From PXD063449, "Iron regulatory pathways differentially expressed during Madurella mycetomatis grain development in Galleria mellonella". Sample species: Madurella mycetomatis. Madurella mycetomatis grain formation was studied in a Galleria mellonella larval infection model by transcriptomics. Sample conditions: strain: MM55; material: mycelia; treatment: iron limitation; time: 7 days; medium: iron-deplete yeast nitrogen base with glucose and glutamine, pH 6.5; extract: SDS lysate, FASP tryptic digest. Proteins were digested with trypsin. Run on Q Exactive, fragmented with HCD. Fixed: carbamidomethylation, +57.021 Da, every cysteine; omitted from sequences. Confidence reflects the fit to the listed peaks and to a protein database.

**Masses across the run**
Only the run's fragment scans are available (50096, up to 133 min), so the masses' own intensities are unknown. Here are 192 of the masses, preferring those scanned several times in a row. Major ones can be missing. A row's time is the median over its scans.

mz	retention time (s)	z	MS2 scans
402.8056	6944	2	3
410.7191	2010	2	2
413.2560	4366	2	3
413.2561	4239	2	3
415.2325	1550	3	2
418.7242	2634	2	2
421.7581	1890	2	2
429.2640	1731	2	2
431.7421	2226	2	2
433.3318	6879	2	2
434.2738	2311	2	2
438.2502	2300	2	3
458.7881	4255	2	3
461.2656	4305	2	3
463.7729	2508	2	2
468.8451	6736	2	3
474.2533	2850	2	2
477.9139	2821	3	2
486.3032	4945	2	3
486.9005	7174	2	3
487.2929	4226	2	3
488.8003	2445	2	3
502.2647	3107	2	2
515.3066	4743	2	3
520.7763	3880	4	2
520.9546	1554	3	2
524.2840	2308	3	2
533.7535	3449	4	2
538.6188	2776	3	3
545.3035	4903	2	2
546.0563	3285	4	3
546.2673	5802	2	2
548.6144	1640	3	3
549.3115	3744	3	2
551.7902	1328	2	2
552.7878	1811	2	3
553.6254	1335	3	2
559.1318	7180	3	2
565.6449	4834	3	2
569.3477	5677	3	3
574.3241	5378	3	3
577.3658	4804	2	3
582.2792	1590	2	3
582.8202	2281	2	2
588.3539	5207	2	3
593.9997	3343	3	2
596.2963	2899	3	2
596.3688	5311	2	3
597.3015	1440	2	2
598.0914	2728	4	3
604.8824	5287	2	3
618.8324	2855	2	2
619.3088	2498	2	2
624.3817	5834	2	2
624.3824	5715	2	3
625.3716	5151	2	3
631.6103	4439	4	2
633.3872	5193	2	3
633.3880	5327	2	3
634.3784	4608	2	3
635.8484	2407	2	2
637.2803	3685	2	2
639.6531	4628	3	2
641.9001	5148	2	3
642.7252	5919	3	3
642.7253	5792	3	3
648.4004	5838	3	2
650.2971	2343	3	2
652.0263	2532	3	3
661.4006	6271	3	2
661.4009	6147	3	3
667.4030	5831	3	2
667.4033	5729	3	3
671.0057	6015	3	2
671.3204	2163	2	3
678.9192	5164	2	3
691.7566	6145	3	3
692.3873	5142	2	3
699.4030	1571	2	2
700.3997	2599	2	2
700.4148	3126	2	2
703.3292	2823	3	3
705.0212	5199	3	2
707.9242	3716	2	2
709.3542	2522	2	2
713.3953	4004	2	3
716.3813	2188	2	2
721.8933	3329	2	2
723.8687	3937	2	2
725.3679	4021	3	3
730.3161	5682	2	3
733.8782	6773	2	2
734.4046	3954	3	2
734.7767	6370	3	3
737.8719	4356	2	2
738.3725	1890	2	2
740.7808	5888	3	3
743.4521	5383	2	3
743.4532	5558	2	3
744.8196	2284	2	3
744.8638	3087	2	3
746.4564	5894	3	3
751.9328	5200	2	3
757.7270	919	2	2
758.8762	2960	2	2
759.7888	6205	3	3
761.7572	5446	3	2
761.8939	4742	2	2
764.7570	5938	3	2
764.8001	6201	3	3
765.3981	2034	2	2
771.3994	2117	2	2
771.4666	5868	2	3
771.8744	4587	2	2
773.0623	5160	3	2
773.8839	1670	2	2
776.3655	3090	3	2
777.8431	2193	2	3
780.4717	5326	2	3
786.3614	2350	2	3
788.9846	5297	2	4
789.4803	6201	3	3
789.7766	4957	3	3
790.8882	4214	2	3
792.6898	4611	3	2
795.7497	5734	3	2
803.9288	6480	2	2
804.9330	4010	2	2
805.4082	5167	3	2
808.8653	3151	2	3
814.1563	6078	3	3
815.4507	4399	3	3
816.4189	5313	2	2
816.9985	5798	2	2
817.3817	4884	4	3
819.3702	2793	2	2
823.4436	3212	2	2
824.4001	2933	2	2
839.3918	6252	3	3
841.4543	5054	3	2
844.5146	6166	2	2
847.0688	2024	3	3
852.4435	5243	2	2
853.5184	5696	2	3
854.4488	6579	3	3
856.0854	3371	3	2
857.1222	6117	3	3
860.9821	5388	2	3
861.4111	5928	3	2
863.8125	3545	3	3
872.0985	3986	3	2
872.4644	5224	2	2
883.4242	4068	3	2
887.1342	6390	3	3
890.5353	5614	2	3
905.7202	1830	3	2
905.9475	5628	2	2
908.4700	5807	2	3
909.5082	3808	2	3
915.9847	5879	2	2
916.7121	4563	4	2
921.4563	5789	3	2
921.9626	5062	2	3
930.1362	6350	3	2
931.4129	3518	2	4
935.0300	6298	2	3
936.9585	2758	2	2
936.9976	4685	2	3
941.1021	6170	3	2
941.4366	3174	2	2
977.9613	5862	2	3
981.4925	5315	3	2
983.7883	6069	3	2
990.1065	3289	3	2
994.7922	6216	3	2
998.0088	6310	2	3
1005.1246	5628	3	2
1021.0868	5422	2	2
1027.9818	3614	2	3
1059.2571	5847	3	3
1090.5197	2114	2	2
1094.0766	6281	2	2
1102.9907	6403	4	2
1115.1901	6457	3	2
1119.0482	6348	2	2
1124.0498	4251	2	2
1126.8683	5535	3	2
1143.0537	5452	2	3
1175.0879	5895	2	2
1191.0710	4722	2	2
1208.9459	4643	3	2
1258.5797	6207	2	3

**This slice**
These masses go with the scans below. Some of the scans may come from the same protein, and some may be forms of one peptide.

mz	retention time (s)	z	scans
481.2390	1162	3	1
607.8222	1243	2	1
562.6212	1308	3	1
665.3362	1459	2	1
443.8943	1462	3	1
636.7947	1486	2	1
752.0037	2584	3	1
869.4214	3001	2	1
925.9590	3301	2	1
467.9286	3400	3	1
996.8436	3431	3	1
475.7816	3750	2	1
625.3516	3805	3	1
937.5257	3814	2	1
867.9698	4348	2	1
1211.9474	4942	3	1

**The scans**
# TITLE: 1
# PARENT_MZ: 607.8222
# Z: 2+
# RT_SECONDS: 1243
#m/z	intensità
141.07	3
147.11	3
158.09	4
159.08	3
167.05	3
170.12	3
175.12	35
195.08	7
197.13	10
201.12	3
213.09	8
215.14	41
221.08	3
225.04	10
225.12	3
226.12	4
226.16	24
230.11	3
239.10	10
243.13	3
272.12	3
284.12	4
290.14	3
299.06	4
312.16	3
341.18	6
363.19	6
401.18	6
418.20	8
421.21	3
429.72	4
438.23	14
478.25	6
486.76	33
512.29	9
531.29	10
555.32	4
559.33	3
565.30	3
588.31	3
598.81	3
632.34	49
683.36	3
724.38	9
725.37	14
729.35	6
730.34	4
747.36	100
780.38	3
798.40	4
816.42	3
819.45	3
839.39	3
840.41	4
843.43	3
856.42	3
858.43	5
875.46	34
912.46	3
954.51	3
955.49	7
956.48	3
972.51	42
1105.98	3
Proposed peptides:
#1 ELPKDTIQDR, 99%
Ion assignments: {"747.36": "y_6", "632.34": "y_5", "972.51": "y_8", "215.14": "a_2", "175.12": "y_1", "875.46": "y_7", "486.76": "y_8(2+)", "226.16": "int PK", "438.23": "y_7(2+)", "531.29": "y_4", "418.20": "y_3", "955.49": "y_8-17", "729.35": "y_6-18", "341.18": "int PKD", "478.25": "y_8-17(2+)", "401.18": "y_3-17", "858.43": "y_7-17", "158.09": "y_1-17", "429.72": "y_7-17(2+)", "555.32": "int PKDTI", "730.34": "y_6-17", "290.14": "y_2", "225.12": "b_2-18", "565.30": "b_5-18", "243.13": "b_2", "598.81": "precursor-18(2+)"}

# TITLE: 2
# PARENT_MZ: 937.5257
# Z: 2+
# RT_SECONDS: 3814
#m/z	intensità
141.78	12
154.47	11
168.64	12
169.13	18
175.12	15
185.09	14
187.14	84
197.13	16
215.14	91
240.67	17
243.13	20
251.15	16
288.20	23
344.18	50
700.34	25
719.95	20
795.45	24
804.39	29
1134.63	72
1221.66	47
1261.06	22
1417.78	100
Proposed peptides:
#1 TLELPVSPLEQIHEIR, 99%
Ion assignments: {"1417.78": "y_12", "215.14": "b_2", "187.14": "a_2", "1134.63": "y_9", "344.18": "b_3", "1221.66": "y_10", "795.45": "y_6", "288.20": "y_2", "243.13": "int LE", "197.13": "b_2-18", "251.15": "int IH", "175.12": "y_1", "185.09": "int SP"}

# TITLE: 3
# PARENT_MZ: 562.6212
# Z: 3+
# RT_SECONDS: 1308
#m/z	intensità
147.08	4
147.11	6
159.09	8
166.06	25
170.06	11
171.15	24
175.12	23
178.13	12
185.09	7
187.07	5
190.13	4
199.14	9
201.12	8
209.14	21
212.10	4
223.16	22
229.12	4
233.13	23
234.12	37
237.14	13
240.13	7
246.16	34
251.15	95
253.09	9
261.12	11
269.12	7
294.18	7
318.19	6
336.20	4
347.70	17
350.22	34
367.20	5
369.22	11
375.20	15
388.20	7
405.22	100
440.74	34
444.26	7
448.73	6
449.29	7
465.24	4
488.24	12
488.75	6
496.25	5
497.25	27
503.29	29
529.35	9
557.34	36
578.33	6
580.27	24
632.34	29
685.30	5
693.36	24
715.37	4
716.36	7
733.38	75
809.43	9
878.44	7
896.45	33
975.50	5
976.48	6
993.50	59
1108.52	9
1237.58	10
Proposed peptides:
#1 LHVVEDPYTEKEAR, 99%
Ion assignments: {"251.15": "b_2", "733.38": "y_6", "993.50": "y_8", "350.22": "b_3", "246.16": "y_2", "896.45": "y_7", "632.34": "y_5", "503.29": "y_4", "497.25": "y_8(2+)", "693.36": "b_6", "171.15": "int VV-28", "175.12": "y_1", "233.13": "int PY-28", "223.16": "a_2", "209.14": "int HV-28", "375.20": "y_3", "237.14": "int HV", "488.24": "y_8-18(2+)", "261.12": "int PY", "1237.58": "y_10", "1108.52": "y_9", "199.14": "int VV", "716.36": "y_6-17", "878.44": "y_7-18", "449.29": "b_4", "578.33": "b_5", "448.73": "y_7(2+)", "367.20": "y_6(2+)", "975.50": "y_8-18", "465.24": "int HVVE", "336.20": "int HVV", "715.37": "y_6-18"}

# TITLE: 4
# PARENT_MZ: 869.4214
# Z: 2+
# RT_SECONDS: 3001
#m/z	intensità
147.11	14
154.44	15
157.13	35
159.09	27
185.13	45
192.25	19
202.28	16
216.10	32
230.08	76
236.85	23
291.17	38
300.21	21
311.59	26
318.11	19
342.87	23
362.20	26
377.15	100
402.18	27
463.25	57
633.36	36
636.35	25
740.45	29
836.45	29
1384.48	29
Proposed peptides:
#1 NDFAQVSDVEGLTAGSK, 90%
Ion assignments: {"377.15": "b_3", "230.08": "b_2", "463.25": "y_5", "291.17": "y_3", "633.36": "y_7", "216.10": "int AGS", "362.20": "y_4", "147.11": "y_1"}

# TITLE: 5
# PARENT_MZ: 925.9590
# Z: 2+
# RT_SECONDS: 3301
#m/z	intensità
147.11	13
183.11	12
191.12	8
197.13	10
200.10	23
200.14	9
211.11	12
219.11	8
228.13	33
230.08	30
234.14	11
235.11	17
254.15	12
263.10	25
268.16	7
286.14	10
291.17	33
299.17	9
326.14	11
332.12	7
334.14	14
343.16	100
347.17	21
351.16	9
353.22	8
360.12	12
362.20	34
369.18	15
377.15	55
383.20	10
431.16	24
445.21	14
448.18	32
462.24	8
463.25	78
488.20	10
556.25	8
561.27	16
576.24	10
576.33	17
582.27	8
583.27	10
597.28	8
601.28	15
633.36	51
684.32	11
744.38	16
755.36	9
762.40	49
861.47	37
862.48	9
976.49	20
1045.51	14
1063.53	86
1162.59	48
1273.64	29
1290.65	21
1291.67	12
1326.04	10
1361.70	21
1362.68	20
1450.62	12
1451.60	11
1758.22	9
Relative to scan 4, the neutral mass is about 113.08 Da heavier. Shared peaks include scan 4's y_1, y_3, y_4, y_5 and y_7. Moved by the same mass: that scan's b_2 to 343.16 (b_3 here).
Proposed peptides:
#1 INDFAQVSDVEGLTAGSK, 99%
Ion assignments: {"343.16": "b_3", "1063.53": "y_11", "463.25": "y_5", "377.15": "int NDF", "633.36": "y_7", "762.40": "y_8", "1162.59": "y_12", "861.47": "y_9", "362.20": "y_4", "291.17": "y_3", "228.13": "b_2", "448.18": "int NDFA", "230.08": "int ND", "263.10": "int DF", "200.10": "int AQ", "347.17": "int FAQ", "1290.65": "y_13", "976.49": "y_10", "235.11": "int DF-28", "576.33": "y_6", "561.27": "b_5", "744.38": "y_8-18", "1045.51": "y_11-18", "334.14": "int DFA", "147.11": "y_1", "211.11": "b_2-17", "326.14": "b_3-17", "234.14": "y_2", "286.14": "int VEG", "200.14": "a_2", "219.11": "int FA", "191.12": "int FA-28"}

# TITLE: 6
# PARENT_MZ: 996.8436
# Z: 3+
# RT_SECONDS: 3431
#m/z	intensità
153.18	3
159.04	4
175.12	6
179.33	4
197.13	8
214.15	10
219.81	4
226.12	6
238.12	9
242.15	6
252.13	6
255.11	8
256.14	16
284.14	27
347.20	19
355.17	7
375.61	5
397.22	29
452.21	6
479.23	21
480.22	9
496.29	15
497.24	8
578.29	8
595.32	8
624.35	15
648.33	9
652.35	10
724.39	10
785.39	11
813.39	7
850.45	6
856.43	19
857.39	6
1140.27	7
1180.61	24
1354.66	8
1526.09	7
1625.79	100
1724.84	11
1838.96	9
Proposed peptides:
#1 QIGNTVPSAPWLVPSSSSPQVAHVSDATR, 90%
Ion assignments: {"1625.79": "y_16", "397.22": "int PWL", "284.14": "int PW", "1180.61": "y_11", "856.43": "y_8", "347.20": "y_3", "256.14": "int PW-28", "496.29": "int PWLV", "1724.84": "y_17", "785.39": "y_7", "214.15": "a_2", "652.35": "int PSAPWL", "648.33": "y_6", "1354.66": "y_13", "197.13": "int VP", "497.24": "b_5-17", "595.32": "b_6-18", "813.39": "y_16(2+)", "242.15": "b_2", "175.12": "y_1", "850.45": "b_9-18", "226.12": "int PQ"}

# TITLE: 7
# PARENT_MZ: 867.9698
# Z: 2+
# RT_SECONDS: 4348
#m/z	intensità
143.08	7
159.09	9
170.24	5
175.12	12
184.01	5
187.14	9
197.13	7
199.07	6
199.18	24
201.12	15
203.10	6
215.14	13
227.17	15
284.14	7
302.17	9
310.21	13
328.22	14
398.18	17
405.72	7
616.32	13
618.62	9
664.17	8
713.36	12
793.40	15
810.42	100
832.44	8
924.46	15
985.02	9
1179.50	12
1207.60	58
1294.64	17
Proposed peptides:
#1 LITLSPWNPPPASWR, 99%
Ion assignments: {"810.42": "y_7", "1207.60": "y_10", "199.18": "a_2", "398.18": "int PWN", "1294.64": "y_11", "227.17": "b_2", "793.40": "y_7-17", "201.12": "int LS", "924.46": "y_8", "328.22": "b_3", "215.14": "int IT", "310.21": "b_3-18", "616.32": "y_5", "713.36": "y_6", "175.12": "y_1", "159.09": "imm W", "302.17": "int TLS", "187.14": "int IT-28", "405.72": "y_7(2+)", "197.13": "int IT-18", "284.14": "int PW"}

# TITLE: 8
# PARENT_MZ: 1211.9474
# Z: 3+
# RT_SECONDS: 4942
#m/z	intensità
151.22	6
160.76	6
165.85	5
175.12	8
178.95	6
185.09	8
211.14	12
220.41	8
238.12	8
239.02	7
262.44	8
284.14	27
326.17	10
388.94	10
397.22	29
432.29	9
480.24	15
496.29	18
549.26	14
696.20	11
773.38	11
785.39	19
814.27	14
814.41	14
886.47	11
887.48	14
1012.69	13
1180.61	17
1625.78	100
Proposed peptides:
#1 DPLATFQIGNTVPSAPWLVPSSSSPQVAHVSDATR selected as M+1, 45%
#2 DPLATFQIGN[Deamidated]TVPSAPWLVPSSSSPQVAHVSDATR, 15%
Ion assignments for the first candidate: {"1625.78": "y_16", "397.22": "int PWL", "284.14": "int PW", "785.39": "y_7", "496.29": "int PWLV", "1180.61": "y_11", "480.24": "b_5-18", "549.26": "y_5", "887.48": "b_8+i", "211.14": "int PL", "886.47": "b_8", "773.38": "b_7", "326.17": "b_3", "175.12": "y_1", "185.09": "a_2"}

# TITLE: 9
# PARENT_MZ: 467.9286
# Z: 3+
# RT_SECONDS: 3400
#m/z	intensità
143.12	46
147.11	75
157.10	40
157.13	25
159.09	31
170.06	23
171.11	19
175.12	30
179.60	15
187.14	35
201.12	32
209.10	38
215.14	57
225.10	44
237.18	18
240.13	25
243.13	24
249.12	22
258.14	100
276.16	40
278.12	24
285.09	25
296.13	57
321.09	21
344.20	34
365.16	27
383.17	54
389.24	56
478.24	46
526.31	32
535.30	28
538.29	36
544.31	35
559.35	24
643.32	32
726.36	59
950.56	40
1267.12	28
Proposed peptides:
#1 GVSAHSLFTLLEK, 90%
Ion assignments: {"258.14": "y_2-18", "147.11": "y_1", "296.13": "int SAH", "389.24": "y_3", "383.17": "int SAHS", "276.16": "y_2", "950.56": "y_8", "157.10": "b_2", "544.31": "y_9(2+)", "535.30": "y_9-18(2+)", "278.12": "int SAH-18"}

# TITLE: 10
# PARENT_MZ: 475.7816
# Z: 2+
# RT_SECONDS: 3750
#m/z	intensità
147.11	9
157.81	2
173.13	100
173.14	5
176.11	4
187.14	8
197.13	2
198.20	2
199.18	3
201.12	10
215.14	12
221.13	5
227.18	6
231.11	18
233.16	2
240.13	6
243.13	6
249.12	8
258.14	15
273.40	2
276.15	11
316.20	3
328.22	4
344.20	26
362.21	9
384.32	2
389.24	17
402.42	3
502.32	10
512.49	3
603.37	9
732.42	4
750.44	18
Relative to scan 9, this peptide measures about 451.22 Da lighter. Recurring here: that scan's y_1, y_2 and y_3.
Proposed peptides:
#1 SLFTLLEK, 99%
Ion assignments: {"173.13": "a_2", "344.20": "int LFT-18", "231.11": "int FT-18", "750.44": "y_6", "389.24": "y_3", "258.14": "y_2-18", "215.14": "int TL", "276.15": "y_2", "502.32": "y_4", "201.12": "b_2", "362.21": "int LFT", "603.37": "y_5", "147.11": "y_1", "187.14": "int TL-28", "249.12": "int FT", "243.13": "int LE", "227.18": "int LL", "221.13": "int FT-28", "328.22": "int TLL", "732.42": "y_6-18", "199.18": "int LL-28", "197.13": "int TL-18"}

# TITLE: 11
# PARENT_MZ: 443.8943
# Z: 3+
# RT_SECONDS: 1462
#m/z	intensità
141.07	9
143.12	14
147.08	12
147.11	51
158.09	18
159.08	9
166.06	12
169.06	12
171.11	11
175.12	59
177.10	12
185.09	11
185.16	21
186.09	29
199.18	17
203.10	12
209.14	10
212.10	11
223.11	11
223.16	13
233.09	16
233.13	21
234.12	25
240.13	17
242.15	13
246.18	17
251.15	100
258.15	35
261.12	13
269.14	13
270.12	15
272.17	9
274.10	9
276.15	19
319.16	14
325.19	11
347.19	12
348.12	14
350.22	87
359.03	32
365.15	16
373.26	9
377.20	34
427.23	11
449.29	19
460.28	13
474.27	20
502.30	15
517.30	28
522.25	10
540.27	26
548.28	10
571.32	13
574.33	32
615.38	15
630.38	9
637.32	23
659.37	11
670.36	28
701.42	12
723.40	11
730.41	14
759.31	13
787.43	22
Relative to scan 3, the neutral mass is about 356.18 Da lighter. Shared peaks include scan 3's b_2, b_3 and b_4. Shifted by that mass: that scan's y_4 to 147.11 (y_1 here), y_5 to 276.15 (y_2 here), y_6 to 377.20 (y_3 here), y_7 to 540.27 (y_4 here), y_8 to 637.32 (y_5 here).
Proposed peptides:
#1 LHVVEDPYTEK, 99%
Ion assignments: {"251.15": "b_2", "350.22": "b_3", "147.11": "y_1", "258.15": "y_2-18", "377.20": "y_3", "540.27": "y_4", "637.32": "y_5", "276.15": "y_2", "449.29": "b_4", "319.16": "y_5(2+)", "223.16": "a_2", "522.25": "y_4-18"}

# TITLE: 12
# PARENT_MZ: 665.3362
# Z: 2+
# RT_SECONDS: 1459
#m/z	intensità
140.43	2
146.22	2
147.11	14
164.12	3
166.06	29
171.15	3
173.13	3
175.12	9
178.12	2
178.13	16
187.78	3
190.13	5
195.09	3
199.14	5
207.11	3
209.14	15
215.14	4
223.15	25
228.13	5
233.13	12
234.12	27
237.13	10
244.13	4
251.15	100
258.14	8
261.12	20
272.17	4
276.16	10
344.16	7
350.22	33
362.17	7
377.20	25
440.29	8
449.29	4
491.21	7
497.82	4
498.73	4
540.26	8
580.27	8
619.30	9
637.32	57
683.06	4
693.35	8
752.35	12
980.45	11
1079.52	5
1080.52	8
The same neutral mass as scan 11, at another charge and at about the same time. Shared peaks include that scan's b_2, b_3, b_4, y_1, y_2, y_3, y_4 and y_5.
Proposed peptides:
#1 LHVVEDPYTEK, 99%
Ion assignments: {"251.15": "b_2", "637.32": "y_5", "350.22": "b_3", "223.15": "a_2", "377.20": "y_3", "261.12": "int PY", "209.14": "int HV-28", "147.11": "y_1", "233.13": "int PY-28", "752.35": "y_6", "980.45": "y_8", "276.16": "y_2", "237.13": "int HV", "619.30": "y_5-18", "258.14": "y_2-18", "540.26": "y_4", "693.35": "b_6", "362.17": "int PYT", "344.16": "int PYT-18", "491.21": "int PYTE", "1079.52": "y_9", "199.14": "int VV", "449.29": "b_4", "171.15": "int VV-28"}

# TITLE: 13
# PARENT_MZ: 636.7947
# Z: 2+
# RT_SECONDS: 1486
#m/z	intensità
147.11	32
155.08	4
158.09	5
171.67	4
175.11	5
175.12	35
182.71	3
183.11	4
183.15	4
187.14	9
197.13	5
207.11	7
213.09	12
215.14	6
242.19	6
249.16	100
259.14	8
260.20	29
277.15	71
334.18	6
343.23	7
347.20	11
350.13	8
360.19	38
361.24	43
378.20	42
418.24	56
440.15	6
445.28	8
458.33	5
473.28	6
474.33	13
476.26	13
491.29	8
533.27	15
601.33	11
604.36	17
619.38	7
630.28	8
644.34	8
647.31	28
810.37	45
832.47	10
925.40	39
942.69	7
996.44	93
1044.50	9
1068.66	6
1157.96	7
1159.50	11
Proposed peptides:
#1 LYADYNDAATR, 99%
Ion assignments: {"249.16": "a_2", "996.44": "y_9", "277.15": "b_2", "418.24": "y_4", "810.37": "y_7", "925.40": "y_8", "175.12": "y_1", "647.31": "y_6", "533.27": "y_5", "1159.50": "y_10", "347.20": "y_3", "350.13": "int YAD", "259.14": "b_2-18", "630.28": "y_6-17", "158.09": "y_1-17"}

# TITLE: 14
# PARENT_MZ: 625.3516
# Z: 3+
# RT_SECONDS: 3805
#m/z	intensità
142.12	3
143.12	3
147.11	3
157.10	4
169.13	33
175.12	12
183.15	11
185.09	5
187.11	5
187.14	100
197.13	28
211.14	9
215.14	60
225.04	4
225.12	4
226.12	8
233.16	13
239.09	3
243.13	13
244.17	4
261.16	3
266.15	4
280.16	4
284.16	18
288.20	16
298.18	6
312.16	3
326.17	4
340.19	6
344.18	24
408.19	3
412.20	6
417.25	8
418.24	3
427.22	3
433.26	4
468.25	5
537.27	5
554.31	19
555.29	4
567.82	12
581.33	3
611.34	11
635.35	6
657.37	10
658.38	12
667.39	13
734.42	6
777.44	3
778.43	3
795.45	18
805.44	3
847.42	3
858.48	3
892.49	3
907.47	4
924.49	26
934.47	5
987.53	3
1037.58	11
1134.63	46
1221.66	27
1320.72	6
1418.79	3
Same neutral mass as scan 2, in a different charge state and at about the same time. Shared peaks include that scan's b_2, b_3, y_1, y_2, y_6, y_9 and y_10.
Proposed peptides:
#1 TLELPVSPLEQIHEIR, 99%
Ion assignments: {"187.14": "a_2", "215.14": "b_2", "1134.63": "y_9", "197.13": "b_2-18", "1221.66": "y_10", "924.49": "y_7", "344.18": "b_3", "554.31": "y_4", "795.45": "y_6", "284.16": "int PVS", "288.20": "y_2", "667.39": "y_5", "243.13": "int LE", "567.82": "y_9(2+)", "175.12": "y_1", "1037.58": "y_8", "611.34": "y_10(2+)", "183.15": "int LP-28", "211.14": "int LP", "417.25": "y_3", "340.19": "int ELP", "298.18": "int SPL", "185.09": "int SP", "468.25": "int PLEQ", "187.11": "int VS", "537.27": "y_4-17", "907.47": "y_7-17", "326.17": "b_3-18", "157.10": "int SP-28", "280.16": "int SPL-18", "266.15": "int PVS-18", "225.12": "int LE-18", "778.43": "y_6-17", "427.22": "int SPLE", "777.44": "y_6-18", "581.33": "int PLEQI"}

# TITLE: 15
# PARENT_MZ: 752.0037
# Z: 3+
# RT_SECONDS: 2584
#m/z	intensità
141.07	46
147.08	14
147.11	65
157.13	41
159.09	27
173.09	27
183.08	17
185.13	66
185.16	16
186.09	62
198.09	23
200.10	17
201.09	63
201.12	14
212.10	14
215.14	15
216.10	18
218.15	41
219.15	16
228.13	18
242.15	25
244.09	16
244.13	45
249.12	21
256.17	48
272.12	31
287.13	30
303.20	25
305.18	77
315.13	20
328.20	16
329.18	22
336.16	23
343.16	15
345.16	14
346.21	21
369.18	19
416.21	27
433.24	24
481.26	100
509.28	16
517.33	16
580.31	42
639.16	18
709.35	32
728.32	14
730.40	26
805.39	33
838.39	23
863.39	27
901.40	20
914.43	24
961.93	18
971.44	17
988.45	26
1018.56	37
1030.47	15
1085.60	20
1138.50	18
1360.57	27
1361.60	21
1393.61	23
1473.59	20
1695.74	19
Proposed peptides:
#1 GGAENTDSLRDWNEEFQSAK, 99%
Ion assignments: {"305.18": "y_3", "147.11": "y_1", "186.09": "b_3", "580.31": "y_5", "218.15": "y_2", "805.39": "y_13(2+)", "709.35": "y_6", "287.13": "a_4", "159.09": "imm W", "416.21": "y_4-17", "433.24": "y_4", "838.39": "y_7", "315.13": "b_4", "961.93": "y_16-17(2+)", "201.12": "y_2-17"}

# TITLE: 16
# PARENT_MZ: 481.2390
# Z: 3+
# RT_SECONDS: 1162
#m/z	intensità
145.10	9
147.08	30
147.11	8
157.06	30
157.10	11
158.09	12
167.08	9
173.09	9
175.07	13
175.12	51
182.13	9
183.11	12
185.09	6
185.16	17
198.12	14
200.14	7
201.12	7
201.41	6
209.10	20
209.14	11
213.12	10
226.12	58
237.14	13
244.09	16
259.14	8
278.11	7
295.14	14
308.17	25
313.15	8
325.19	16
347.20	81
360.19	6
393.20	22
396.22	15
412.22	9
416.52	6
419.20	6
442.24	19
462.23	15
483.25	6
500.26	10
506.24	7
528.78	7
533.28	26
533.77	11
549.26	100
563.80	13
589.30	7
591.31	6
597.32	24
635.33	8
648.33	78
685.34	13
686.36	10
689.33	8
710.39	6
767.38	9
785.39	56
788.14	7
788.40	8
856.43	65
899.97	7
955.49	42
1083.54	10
Compared with scan 6, the neutral mass is about 1546.81 Da lighter. Recurring here: scan 6's y_1, y_3, y_6, y_7 and y_8.
Proposed peptides:
#1 SSSPQVAHVSDATR, 99%
Ion assignments: {"549.26": "y_5", "347.20": "y_3", "648.33": "y_6", "856.43": "y_8", "226.12": "int PQ", "785.39": "y_7", "175.12": "y_1", "955.49": "y_9", "147.08": "a_2", "157.06": "b_2-18", "533.28": "y_10-18(2+)", "308.17": "int VAH", "393.20": "y_7(2+)", "209.10": "int AH", "325.19": "int PQV", "244.09": "b_3-18", "462.23": "y_4", "396.22": "int PQVA", "198.12": "int PQ-28", "295.14": "int SPQ-18", "237.14": "int HV", "175.07": "b_2", "158.09": "y_1-17", "533.77": "y_10-17(2+)", "157.10": "int SP-28", "209.14": "int HV-28", "1083.54": "y_10", "767.38": "y_7-18", "173.09": "int AT", "167.08": "int SP-18", "412.22": "int SPQV", "145.10": "int AT-28", "259.14": "y_2-17", "313.15": "int SPQ", "185.09": "int SP"}

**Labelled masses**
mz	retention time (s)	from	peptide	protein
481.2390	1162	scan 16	SSSPQVAHVSDATR	CLU1
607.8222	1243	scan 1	ELPKDTIQDR	CLU1
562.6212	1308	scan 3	LHVVEDPYTEKEAR	CLU1
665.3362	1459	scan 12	LHVVEDPYTEK	CLU1
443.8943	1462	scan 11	LHVVEDPYTEK	CLU1
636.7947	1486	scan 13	LYADYNDAATR	CLU1
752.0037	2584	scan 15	GGAENTDSLRDWNEEFQSAK	CLU1
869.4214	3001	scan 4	NDFAQVSDVEGLTAGSK	CLU1
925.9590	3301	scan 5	INDFAQVSDVEGLTAGSK	CLU1
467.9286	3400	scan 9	GVSAHSLFTLLEK	CLU1
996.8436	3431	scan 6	QIGNTVPSAPWLVPSSSSPQVAHVSDATR	CLU1
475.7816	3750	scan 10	SLFTLLEK	CLU1
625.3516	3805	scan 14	TLELPVSPLEQIHEIR	CLU1
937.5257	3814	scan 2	TLELPVSPLEQIHEIR	CLU1
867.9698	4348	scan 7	LITLSPWNPPPASWR	CLU1
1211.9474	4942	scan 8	DPLATFQIGNTVPSAPWLVPSSSSPQVAHVSDATR selected as M+1 (only a guess)	CLU1, if the peptide is right

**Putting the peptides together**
- Scans 1, 2, 3, 4, 5, 6, 7, 9, 10, 11, 12, 13, 14, 15 and 16: 13 peptides of Clustered mitochondria protein homolog (CLU1, A0A175VY37). These scans cover residues 61-76, 100-131, 204-218, 265-277, 303-331, 339-368 and 378-388 of its 1290 residues. Scan 8 may belong here too.